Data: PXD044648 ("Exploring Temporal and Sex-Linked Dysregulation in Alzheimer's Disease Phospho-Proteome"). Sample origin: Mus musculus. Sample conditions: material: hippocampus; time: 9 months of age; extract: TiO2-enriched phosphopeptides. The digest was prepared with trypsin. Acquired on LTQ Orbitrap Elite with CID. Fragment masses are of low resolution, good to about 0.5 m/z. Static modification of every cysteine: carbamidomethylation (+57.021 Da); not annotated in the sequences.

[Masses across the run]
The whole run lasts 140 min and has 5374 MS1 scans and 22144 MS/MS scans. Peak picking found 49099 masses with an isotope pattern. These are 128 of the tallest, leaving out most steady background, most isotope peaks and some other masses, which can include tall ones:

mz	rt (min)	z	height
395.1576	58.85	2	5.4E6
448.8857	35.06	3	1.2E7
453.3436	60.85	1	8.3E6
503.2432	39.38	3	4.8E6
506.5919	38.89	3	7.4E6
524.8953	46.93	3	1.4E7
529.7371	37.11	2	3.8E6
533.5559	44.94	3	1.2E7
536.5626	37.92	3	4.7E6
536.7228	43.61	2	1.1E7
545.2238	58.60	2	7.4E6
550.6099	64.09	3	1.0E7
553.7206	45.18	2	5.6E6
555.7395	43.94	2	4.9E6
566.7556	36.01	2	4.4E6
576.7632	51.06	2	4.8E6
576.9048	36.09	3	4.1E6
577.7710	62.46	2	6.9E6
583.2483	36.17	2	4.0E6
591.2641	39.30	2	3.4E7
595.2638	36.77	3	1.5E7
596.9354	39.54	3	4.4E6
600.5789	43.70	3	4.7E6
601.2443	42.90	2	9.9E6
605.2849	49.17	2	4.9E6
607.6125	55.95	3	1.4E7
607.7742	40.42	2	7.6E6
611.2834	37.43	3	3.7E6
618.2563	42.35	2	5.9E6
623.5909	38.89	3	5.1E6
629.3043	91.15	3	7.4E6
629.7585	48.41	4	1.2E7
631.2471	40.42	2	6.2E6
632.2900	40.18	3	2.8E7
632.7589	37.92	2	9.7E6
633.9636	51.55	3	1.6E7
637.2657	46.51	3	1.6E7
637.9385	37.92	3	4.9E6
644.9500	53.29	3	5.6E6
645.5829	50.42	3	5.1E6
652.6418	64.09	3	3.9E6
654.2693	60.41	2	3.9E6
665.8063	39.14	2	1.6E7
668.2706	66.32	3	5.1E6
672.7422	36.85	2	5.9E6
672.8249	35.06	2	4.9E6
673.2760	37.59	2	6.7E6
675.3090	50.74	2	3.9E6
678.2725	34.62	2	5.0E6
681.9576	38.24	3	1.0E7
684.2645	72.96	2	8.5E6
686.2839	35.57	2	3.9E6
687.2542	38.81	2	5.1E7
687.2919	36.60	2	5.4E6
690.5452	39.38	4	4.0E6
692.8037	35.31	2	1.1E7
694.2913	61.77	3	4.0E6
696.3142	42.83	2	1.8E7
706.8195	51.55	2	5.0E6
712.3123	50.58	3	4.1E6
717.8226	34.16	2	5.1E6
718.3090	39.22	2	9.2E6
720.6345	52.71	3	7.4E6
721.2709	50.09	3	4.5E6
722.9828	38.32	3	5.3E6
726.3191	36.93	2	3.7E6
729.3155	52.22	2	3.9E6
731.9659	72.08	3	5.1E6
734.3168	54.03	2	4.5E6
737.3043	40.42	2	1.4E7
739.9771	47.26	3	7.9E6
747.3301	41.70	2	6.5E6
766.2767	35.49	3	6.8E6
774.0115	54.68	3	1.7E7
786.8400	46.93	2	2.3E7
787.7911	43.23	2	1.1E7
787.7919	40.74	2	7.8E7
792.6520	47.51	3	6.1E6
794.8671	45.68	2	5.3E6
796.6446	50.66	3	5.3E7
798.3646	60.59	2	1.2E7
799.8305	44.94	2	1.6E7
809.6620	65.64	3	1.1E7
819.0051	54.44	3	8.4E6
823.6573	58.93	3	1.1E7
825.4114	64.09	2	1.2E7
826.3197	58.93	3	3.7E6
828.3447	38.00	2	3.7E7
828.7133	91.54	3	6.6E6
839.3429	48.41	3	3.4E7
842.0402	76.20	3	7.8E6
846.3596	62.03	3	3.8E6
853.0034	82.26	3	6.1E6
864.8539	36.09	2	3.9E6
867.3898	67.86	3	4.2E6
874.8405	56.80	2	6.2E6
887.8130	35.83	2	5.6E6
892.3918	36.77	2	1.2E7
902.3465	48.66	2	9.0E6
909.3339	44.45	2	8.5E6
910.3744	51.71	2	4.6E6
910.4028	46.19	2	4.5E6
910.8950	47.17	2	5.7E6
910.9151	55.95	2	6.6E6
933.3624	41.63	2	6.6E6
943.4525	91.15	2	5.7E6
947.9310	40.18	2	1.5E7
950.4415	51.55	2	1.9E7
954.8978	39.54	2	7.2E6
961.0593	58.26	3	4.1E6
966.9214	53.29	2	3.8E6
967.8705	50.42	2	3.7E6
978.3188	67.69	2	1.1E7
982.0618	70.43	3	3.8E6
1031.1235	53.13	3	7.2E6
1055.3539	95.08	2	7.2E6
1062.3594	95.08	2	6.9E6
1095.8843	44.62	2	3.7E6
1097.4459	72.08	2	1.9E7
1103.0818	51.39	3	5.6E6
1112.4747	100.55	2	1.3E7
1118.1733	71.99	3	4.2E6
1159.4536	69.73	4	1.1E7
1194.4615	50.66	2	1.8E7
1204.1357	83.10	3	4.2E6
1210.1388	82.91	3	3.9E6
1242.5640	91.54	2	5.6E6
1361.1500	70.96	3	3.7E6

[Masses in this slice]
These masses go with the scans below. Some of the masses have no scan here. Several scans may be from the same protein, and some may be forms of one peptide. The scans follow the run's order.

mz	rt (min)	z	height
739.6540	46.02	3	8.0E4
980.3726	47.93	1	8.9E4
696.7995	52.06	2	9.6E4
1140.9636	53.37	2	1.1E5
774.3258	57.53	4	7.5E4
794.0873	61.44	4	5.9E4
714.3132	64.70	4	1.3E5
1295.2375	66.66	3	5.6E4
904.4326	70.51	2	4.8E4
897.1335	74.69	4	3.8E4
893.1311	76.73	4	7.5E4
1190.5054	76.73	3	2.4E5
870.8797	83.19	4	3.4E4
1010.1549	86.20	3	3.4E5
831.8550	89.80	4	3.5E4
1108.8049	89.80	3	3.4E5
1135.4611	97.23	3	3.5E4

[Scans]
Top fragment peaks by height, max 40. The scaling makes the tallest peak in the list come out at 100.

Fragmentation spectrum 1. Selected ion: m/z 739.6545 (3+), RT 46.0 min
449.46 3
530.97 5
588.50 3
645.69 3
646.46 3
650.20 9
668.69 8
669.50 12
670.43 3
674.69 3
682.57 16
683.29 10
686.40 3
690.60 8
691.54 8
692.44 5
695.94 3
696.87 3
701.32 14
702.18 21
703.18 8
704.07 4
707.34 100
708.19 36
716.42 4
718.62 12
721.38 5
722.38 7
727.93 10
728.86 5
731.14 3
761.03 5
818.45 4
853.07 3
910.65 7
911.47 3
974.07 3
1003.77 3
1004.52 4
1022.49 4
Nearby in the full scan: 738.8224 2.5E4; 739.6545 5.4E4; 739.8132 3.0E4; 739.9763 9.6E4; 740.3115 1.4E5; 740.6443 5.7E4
Putative IDs:
  LPSSSSEM[Oxidation]GSQDGS[Phospho]PLRETR [more likely than not]
  LPSSSSEM[Oxidation]GSQDGSPLRET[Phospho]R [less likely]
  LPSSSSEM[Oxidation]GS[Phospho]QDGSPLRETR [less likely]
The doubt is over which residue is modified.
From: Glutathione hydrolase 7 (Ggt7, Q99JP7)
Labelled peaks (top candidate):
* 449.46 = y8-H3PO4++
* 669.50 = y19-H3PO4+++ or y18+++
* 683.29 = y12-NH3++ or y12-H2O++
* 702.18 = y19+++
* 707.34 = p-H3PO4+++
* 716.42 = y13-H3PO4++

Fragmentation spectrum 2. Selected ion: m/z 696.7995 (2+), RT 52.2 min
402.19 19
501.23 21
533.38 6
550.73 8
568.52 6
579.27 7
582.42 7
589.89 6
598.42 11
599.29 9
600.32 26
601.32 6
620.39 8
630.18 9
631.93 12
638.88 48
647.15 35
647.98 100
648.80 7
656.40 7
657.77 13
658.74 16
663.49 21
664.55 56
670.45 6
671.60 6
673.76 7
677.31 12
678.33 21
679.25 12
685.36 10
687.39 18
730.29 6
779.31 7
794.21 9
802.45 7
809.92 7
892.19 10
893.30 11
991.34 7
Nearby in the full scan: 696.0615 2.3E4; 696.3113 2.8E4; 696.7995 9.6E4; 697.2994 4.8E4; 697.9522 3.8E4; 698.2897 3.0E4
Putative IDs:
  S[Phospho]SSAGKES[Phospho]PKVR [about even]
  SS[Phospho]SAGKES[Phospho]PKVR [less likely]
  SSS[Phospho]AGKES[Phospho]PKVR [less likely]
The doubt is over which residue is modified.
From: Cyclin-dependent kinase 14 (Cdk14, O35495)
Labelled peaks (top candidate):
* 402.19 = y3
* 568.52 = y5-H3PO4
* 598.42 = b6
* 647.98 = p-H3PO4++
* 893.30 = b9-H3PO4
* 991.34 = b9

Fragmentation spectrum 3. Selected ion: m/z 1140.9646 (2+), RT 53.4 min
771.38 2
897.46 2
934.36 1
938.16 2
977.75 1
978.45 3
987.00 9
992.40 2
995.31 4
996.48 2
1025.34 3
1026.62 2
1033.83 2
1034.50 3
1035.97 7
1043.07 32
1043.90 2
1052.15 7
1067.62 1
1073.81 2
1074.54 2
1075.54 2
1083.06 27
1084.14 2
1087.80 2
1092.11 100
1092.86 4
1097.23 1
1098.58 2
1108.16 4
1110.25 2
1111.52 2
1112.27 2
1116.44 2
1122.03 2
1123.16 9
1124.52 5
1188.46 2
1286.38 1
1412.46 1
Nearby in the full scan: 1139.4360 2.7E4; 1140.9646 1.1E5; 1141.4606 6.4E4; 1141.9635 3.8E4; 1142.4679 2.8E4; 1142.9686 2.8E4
Putative IDs:
  LPSS[Phospho]SSEMGSQDGS[Phospho]PLRETR [less likely]
  LPSSS[Phospho]SEMGSQDGS[Phospho]PLRETR [less likely]
  LPSSSS[Phospho]EMGSQDGS[Phospho]PLRETR [less likely]
  LPSSSSEMGS[Phospho]QDGS[Phospho]PLRETR [less likely]
The doubt is over which residue is modified.
From: Glutathione hydrolase 7 (Ggt7, Q99JP7), if the peptide is right
Labelled peaks (top candidate):
* 771.38 = y6
* 987.00 = y18-H3PO4++
* 995.31 = y8
* 996.48 = y8 M+1
* 1025.34 = b10-H2O
* 1043.07 = b10
* 1043.90 = b10 M+1
* 1092.11 = p-H3PO4++
* 1110.25 = y9

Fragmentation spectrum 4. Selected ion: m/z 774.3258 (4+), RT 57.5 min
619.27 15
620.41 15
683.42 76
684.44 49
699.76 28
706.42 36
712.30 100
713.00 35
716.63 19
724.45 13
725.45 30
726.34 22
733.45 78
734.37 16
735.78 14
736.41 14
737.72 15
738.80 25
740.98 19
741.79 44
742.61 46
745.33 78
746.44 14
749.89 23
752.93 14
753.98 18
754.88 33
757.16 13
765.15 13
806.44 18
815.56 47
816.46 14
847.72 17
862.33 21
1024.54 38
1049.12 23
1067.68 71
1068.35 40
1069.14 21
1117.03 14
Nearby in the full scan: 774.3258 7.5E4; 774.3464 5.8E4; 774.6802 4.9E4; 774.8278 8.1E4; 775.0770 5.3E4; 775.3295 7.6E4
Putative IDs:
  TSRGS[Phospho]EPDDAQLQPPEDDDVNEDTVER [less likely]
  TS[Phospho]RGSEPDDAQLQPPEDDDVNEDTVER [less likely]
  T[Phospho]SRGSEPDDAQLQPPEDDDVNEDTVER [less likely]
The doubt is over which residue is modified.
From: RELT-like protein 2 (Rell2, Q8BRJ3), if the peptide is right
Labelled peaks (top candidate):
* 619.27 = y5
* 724.45 = b13-H2O++
* 733.45 = b13++
* 749.89 = p-H3PO4++++
* 815.56 = y14++
* 862.33 = y7
* 1067.68 = b19++
* 1068.35 = b20-H3PO4++ or a10
* 1117.03 = b20++

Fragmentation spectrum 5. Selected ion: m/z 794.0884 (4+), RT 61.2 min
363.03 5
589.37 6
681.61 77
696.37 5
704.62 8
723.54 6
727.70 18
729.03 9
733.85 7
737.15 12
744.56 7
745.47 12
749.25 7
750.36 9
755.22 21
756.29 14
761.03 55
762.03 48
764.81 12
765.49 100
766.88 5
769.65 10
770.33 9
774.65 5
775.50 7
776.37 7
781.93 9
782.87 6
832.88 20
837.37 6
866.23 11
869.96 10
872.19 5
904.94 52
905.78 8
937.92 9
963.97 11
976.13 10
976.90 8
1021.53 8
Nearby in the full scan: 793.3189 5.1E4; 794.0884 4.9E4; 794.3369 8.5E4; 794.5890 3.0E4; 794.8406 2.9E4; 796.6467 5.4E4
Putative IDs:
  CSDVSELSSS[Phospho]PPGPYHQEPYMSKPEER [about even]
  CSDVS[Phospho]ELSSSPPGPYHQEPYMSKPEER [less likely]
  CSDVSELS[Phospho]SSPPGPYHQEPYMSKPEER [less likely]
  CSDVSELSS[Phospho]SPPGPYHQEPYMSKPEER [less likely]
The doubt is over which residue is modified.
From: 5'-AMP-activated protein kinase subunit beta-1 (Prkab1, Q9R078), if the peptide is right
Labelled peaks (top candidate):
* 363.03 = b3
* 681.61 = y17+++
* 737.15 = y18+++
* 745.47 = y6
* 769.65 = p-H3PO4++++
* 832.88 = y21+++
* 904.94 = y23+++
* 937.92 = y24+++
* 963.97 = y16-H2O++
* 976.13 = y25+++
* 1021.53 = y17++ or y8-H2O

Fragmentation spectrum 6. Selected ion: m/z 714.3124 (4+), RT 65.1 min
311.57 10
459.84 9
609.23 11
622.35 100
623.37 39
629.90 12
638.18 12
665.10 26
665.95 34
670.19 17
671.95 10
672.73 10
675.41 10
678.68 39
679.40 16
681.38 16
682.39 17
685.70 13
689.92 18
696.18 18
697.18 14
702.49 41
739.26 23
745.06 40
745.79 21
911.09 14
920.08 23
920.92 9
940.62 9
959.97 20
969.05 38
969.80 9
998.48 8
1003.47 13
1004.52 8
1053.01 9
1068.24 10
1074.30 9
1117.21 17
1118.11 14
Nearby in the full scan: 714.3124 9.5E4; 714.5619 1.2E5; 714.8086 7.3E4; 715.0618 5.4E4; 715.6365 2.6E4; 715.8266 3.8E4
Putative IDs:
  FPVREDLS[Phospho]DVTDEDT[Phospho]GPAQPPPPSK [about even]
  FPVREDLS[Phospho]DVT[Phospho]DEDTGPAQPPPPSK [less likely]
  FPVREDLSDVT[Phospho]DEDT[Phospho]GPAQPPPPSK [less likely]
The doubt is over which residue is modified.
From: Rab-like protein 6 (Rabl6, Q5U3K5)
Labelled peaks (top candidate):
* 459.84 = y9++
* 622.35 = y6
* 623.37 = y6 M+1
* 678.68 = b12-H3PO4++
* 689.92 = p-H3PO4++++
* 920.08 = b16-H3PO4++
* 940.62 = b15++
* 959.97 = b16-H2O++
* 969.05 = b16++
* 1053.01 = b18++
* 1068.24 = b19-H3PO4++
* 1117.21 = b19++

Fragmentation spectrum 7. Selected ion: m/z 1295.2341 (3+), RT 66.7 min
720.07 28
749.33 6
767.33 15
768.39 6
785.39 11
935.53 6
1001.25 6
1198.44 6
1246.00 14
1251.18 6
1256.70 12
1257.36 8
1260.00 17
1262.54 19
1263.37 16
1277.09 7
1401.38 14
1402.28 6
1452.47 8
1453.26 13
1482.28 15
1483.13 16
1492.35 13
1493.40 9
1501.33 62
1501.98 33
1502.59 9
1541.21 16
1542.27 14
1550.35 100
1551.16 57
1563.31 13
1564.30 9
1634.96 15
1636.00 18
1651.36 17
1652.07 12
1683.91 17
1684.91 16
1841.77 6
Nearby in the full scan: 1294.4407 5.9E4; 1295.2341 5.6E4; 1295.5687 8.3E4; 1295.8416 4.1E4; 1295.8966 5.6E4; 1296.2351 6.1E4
Putative IDs:
  TVSETPAVPPVS[Phospho]EDEDDDDDAT[Phospho]PPPVIAPRPEHTK [more likely than not]
  TVSETPAVPPVS[Phospho]EDEDDDDDATPPPVIAPRPEHT[Phospho]K [less likely]
  TVSETPAVPPVSEDEDDDDDAT[Phospho]PPPVIAPRPEHT[Phospho]K [less likely]
The doubt is over which residue is modified.
From: non-specific serine/threonine protein kinase (Pak1, G5E884)
Labelled peaks (top candidate):
* 720.07 = y13++
* 749.33 = y6-H2O
* 767.33 = y6
* 768.39 = y6 M+1
* 785.39 = b8
* 935.53 = y8
* 1001.25 = y27-H3PO4+++
* 1198.44 = y21++
* 1262.54 = p-H3PO4+++
* 1452.47 = y26-H3PO4++
* 1453.26 = y25++
* 1501.98 = y26++
* 1541.21 = y27-H2O++
* 1550.35 = y27++
* 1634.96 = y30-H3PO4++ or y29++
* 1683.91 = y30++

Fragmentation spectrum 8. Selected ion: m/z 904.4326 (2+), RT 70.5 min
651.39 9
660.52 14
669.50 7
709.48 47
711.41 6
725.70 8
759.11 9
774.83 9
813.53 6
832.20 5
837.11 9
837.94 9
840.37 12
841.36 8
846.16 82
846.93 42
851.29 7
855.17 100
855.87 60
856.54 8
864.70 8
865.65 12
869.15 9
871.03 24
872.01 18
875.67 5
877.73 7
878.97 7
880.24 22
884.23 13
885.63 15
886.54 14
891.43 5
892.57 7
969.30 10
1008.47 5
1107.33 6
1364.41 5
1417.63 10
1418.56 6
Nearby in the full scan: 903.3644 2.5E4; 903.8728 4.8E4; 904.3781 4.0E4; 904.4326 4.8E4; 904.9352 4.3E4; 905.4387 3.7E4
Putative IDs:
  SGFVPNVVHS[Phospho]SEEVIK [about even]
  SGFVPNVVHSS[Phospho]EEVIK [about even]
The doubt is over which residue is modified.
From: Ras-related protein Rab-39B (Rab39b, Q8BHC1)
Labelled peaks (top candidate):
* 709.48 = y12++
* 759.11 = y13++
* 774.83 = b14++
* 855.17 = p-H3PO4++
* 1008.47 = y8
* 1107.33 = y9
* 1417.63 = y12
* 1418.56 = y12 M+1

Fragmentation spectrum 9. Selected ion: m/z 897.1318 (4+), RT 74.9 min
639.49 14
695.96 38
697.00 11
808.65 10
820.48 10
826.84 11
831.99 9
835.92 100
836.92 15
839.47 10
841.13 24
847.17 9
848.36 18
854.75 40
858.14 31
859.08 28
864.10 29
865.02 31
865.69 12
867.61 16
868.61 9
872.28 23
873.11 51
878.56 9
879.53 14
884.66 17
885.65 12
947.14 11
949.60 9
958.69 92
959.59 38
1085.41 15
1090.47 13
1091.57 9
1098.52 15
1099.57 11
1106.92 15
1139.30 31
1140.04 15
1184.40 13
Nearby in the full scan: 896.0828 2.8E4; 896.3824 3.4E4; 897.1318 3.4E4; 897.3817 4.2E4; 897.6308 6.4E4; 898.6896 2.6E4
Putative IDs:
  M[Oxidation]LPHAPGVQMQAIPEDAIPEES[Phospho]GDEDEEDPDK [about even]
  MLPHAPGVQM[Oxidation]QAIPEDAIPEES[Phospho]GDEDEEDPDK [less likely]
The doubt is over which residue is modified.
From: Histone deacetylase 1 (Hdac1, O09106)
Labelled peaks (top candidate):
* 639.49 = b12++
* 695.96 = b13++
* 835.92 = y14++
* 847.17 = y7
* 873.11 = p-H3PO4++++
* 949.60 = b18-H2O++
* 958.69 = b18++
* 1098.52 = y19++

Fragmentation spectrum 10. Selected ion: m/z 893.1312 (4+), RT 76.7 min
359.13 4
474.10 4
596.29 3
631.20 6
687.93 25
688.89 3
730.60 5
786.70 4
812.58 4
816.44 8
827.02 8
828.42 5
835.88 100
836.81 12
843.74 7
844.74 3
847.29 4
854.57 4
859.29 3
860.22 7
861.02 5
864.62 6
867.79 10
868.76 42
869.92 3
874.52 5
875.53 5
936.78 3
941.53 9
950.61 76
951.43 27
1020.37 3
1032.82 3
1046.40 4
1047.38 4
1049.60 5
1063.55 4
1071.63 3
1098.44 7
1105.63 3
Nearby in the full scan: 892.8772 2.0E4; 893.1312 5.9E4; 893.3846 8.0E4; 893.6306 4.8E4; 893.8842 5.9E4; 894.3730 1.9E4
Putative IDs:
  MLPHAPGVQMQAIPEDAIPEES[Phospho]GDEDEEDPDK [highly likely]
From: Histone deacetylase 1 (Hdac1, O09106)
Labelled peaks:
* 359.13 = y3
* 474.10 = y4
* 687.93 = b13++
* 835.88 = y14++
* 847.29 = y7
* 868.76 = p-H3PO4++++
* 941.53 = b18-H2O++
* 950.61 = b18++
* 1049.60 = y19-H3PO4++
* 1063.55 = b20++
* 1098.44 = y19++

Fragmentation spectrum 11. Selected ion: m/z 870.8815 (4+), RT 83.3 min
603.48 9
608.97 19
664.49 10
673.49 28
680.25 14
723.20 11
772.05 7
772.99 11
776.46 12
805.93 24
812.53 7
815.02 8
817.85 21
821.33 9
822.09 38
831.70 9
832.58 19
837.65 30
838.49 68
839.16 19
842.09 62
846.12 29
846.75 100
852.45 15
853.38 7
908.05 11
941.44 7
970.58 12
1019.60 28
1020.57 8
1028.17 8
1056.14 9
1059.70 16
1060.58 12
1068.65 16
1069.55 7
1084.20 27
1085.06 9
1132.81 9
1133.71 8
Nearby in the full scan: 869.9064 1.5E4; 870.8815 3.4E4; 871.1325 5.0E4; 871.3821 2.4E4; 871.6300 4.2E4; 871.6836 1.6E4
Putative IDs: no confident match

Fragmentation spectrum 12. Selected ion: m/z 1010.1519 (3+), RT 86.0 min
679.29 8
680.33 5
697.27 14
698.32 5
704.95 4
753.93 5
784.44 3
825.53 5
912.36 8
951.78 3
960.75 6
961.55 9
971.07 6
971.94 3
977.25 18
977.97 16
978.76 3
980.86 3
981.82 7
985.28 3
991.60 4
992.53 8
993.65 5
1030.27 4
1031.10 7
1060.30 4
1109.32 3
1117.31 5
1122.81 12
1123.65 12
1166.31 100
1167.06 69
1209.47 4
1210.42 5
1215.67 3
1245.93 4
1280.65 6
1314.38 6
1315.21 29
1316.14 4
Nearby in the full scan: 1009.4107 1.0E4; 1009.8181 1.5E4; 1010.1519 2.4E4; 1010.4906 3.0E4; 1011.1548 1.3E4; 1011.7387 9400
Putative IDs:
  GTQLPTVSPSPPVM[Oxidation]IPTVPHTEYIEGS[Phospho]P via the M+1 peak [more likely than not]
  GTQLPTVSPSPPVM[Oxidation]IPTVPHTEY[Phospho]IEGSP via the M+1 peak [less likely]
The doubt is over which residue is modified.
From: Microtubule-associated protein 6 (Map6, Q7TSJ2)
Labelled peaks (top candidate):
* 679.29 = b7-H2O
* 697.27 = b7
* 698.32 = b7 M+1
* 784.44 = b8
* 977.25 = p-H3PO4+++
* 1122.81 = y20++
* 1166.31 = y21++
* 1167.06 = y22-H3PO4++
* 1209.47 = y10
* 1215.67 = y22++

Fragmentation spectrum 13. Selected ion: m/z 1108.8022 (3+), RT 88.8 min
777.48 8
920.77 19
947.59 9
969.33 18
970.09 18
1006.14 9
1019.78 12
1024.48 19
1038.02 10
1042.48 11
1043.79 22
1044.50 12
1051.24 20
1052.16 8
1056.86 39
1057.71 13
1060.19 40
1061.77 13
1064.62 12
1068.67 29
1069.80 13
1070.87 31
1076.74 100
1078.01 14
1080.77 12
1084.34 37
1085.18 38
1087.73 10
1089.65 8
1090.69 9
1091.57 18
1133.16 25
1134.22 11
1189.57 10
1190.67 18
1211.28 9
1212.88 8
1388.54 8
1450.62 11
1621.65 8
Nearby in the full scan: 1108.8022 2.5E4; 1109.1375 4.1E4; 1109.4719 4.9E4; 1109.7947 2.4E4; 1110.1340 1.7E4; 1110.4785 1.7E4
Putative IDs:
  DTSSNDINGGVEPTPSTVS[Phospho]T[Phospho]PS[Phospho]PSADLLGLR [less likely]
  DTSSNDINGGVEPTPSTVST[Phospho]PS[Phospho]PS[Phospho]ADLLGLR [less likely]
  DTSSNDINGGVEPTPSTVS[Phospho]TPS[Phospho]PS[Phospho]ADLLGLR [less likely]
  DTSSNDINGGVEPTPS[Phospho]TVST[Phospho]PS[Phospho]PSADLLGLR [less likely]
The doubt is over which residue is modified.
From: AP-2 complex subunit alpha-1 (Ap2a1, P17426), if the peptide is right
Labelled peaks (top candidate):
* 969.33 = y17++
* 1019.78 = y18++ or y19-H3PO4++
* 1042.48 = b11-H2O
* 1068.67 = y19++
* 1084.34 = y20-H3PO4++
* 1091.57 = y10-NH3
* 1133.16 = y20++
* 1189.57 = b12
* 1190.67 = y23-H3PO4++
* 1211.28 = y22++

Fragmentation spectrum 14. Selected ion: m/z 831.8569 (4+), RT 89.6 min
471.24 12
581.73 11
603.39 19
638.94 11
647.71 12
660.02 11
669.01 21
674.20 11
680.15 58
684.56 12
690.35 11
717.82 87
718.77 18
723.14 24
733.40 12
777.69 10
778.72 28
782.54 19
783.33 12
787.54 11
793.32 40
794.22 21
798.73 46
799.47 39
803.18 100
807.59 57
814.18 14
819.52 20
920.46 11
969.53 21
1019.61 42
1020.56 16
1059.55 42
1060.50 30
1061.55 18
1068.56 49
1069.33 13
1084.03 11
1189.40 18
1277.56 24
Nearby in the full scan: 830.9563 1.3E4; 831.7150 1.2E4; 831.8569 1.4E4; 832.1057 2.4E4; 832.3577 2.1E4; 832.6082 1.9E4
Putative IDs:
  DTSSNDINGGVEPTPS[Phospho]TVST[Phospho]PS[Phospho]PSADLLGLR [less likely]
  DTSSNDINGGVEPTPSTVS[Phospho]T[Phospho]PS[Phospho]PSADLLGLR [less likely]
  DTSSNDINGGVEPT[Phospho]PSTVST[Phospho]PS[Phospho]PSADLLGLR [less likely]
  DTSSNDINGGVEPTPS[Phospho]TVS[Phospho]TPS[Phospho]PSADLLGLR [less likely]
The doubt is over which residue is modified.
From: AP-2 complex subunit alpha-1 (Ap2a1, P17426), if the peptide is right
Labelled peaks (top candidate):
* 471.24 = y9++
* 733.40 = b7
* 777.69 = b16-H3PO4++
* 807.59 = p-H3PO4++++
* 969.53 = y17++
* 1019.61 = y19-H3PO4++ or y18++
* 1068.56 = y19++
* 1084.03 = y20-H3PO4++
* 1189.40 = b12

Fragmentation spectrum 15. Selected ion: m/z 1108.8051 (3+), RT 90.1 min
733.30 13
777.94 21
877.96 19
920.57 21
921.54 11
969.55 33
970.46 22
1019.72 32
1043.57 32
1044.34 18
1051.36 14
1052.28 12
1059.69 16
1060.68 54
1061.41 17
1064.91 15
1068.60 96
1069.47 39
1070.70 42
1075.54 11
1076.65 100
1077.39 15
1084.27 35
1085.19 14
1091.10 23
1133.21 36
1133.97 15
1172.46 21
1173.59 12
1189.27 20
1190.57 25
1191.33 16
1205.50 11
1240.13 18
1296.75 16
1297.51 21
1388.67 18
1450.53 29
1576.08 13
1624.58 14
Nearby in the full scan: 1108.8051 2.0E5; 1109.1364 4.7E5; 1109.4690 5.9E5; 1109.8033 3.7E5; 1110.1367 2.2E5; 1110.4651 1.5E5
Putative IDs:
  DTSSNDINGGVEPTPSTVS[Phospho]T[Phospho]PS[Phospho]PSADLLGLR [less likely]
  DTSSNDINGGVEPT[Phospho]PSTVST[Phospho]PS[Phospho]PSADLLGLR [less likely]
  DTSSNDINGGVEPTPS[Phospho]TVST[Phospho]PS[Phospho]PSADLLGLR [less likely]
  DTSSNDINGGVEPTPSTVS[Phospho]T[Phospho]PSPS[Phospho]ADLLGLR [less likely]
The doubt is over which residue is modified.
From: AP-2 complex subunit alpha-1 (Ap2a1, P17426), if the peptide is right
Labelled peaks (top candidate):
* 733.30 = b7
* 969.55 = y17++
* 1019.72 = y18++ or y19-H3PO4++
* 1051.36 = b20-H2O++
* 1060.68 = b20++
* 1068.60 = y19++
* 1084.27 = y20-H3PO4++
* 1133.21 = y20++
* 1172.46 = b12-NH3
* 1173.59 = b12-NH3 M+1
* 1190.57 = y23-H3PO4++
* 1205.50 = y11
* 1296.75 = y24++
* 1576.08 = b30++

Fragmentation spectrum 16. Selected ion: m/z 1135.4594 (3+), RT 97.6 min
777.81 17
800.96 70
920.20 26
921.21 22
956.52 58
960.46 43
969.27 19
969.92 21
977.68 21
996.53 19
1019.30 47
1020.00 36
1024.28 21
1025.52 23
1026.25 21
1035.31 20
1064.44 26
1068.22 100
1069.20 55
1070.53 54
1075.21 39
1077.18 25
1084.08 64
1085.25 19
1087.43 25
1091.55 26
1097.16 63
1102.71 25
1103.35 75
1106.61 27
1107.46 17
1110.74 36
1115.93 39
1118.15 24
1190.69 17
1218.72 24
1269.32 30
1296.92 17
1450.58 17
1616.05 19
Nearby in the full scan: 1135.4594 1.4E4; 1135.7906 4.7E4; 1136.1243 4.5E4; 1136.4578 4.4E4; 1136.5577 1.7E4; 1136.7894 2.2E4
Putative IDs:
  DTSS[Phospho]NDINGGVEPTPSTVST[Phospho]PS[Phospho]PS[Phospho]ADLLGLR [less likely]
  DTS[Phospho]SNDINGGVEPTPSTVST[Phospho]PS[Phospho]PS[Phospho]ADLLGLR [less likely]
  DT[Phospho]SSNDINGGVEPTPSTVS[Phospho]T[Phospho]PS[Phospho]PSADLLGLR [less likely]
  DT[Phospho]SSNDINGGVEPTPSTVST[Phospho]PS[Phospho]PS[Phospho]ADLLGLR [less likely]
The doubt is over which residue is modified.
From: AP-2 complex subunit alpha-1 (Ap2a1, P17426), if the peptide is right
Labelled peaks (top candidate):
* 969.27 = y17++
* 1020.00 = y18++
* 1024.28 = b10-NH3
* 1068.22 = y19++
* 1084.08 = y20-H3PO4++
* 1190.69 = y23-H3PO4++
* 1269.32 = b12
* 1296.92 = y24++
* 1450.58 = b14-NH3
* 1616.05 = b30++

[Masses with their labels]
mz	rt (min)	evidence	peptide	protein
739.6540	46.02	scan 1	LPSSSSEM[Oxidation]GSQDGS[Phospho]PLRETR (site uncertain)	Ggt7
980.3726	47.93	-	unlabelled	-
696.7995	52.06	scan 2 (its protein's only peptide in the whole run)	S[Phospho]SSAGKES[Phospho]PKVR (site uncertain)	Cdk14 (rests on one peptide)
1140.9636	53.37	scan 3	LPSS[Phospho]SSEMGSQDGS[Phospho]PLRETR (only a guess)	Ggt7, if the peptide is right
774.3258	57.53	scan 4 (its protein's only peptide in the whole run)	TSRGS[Phospho]EPDDAQLQPPEDDDVNEDTVER (only a guess)	Rell2, if the peptide is right (rests on one peptide)
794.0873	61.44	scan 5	CSDVSELSSS[Phospho]PPGPYHQEPYMSKPEER (only a guess)	Prkab1, if the peptide is right
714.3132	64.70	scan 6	FPVREDLS[Phospho]DVTDEDT[Phospho]GPAQPPPPSK (site uncertain)	Rabl6
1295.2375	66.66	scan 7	TVSETPAVPPVS[Phospho]EDEDDDDDAT[Phospho]PPPVIAPRPEHTK (site uncertain)	Pak1
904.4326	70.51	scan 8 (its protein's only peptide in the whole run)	SGFVPNVVHS[Phospho]SEEVIK (site uncertain)	Rab39b (rests on one peptide)
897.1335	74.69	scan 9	M[Oxidation]LPHAPGVQMQAIPEDAIPEES[Phospho]GDEDEEDPDK (site uncertain)	Hdac1
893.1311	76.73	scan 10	MLPHAPGVQMQAIPEDAIPEES[Phospho]GDEDEEDPDK	Hdac1
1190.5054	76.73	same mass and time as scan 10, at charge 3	MLPHAPGVQMQAIPEDAIPEES[Phospho]GDEDEEDPDK	Hdac1
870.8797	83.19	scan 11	unlabelled	-
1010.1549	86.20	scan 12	GTQLPTVSPSPPVM[Oxidation]IPTVPHTEYIEGS[Phospho]P via the M+1 peak (site uncertain)	Map6
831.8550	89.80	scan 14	DTSSNDINGGVEPTPS[Phospho]TVST[Phospho]PS[Phospho]PSADLLGLR (only a guess)	Ap2a1, if the peptide is right
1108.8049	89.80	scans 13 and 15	DTSSNDINGGVEPTPSTVS[Phospho]T[Phospho]PS[Phospho]PSADLLGLR (only a guess)	Ap2a1, if the peptide is right
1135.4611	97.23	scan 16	DTSS[Phospho]NDINGGVEPTPSTVST[Phospho]PS[Phospho]PS[Phospho]ADLLGLR (only a guess)	Ap2a1, if the peptide is right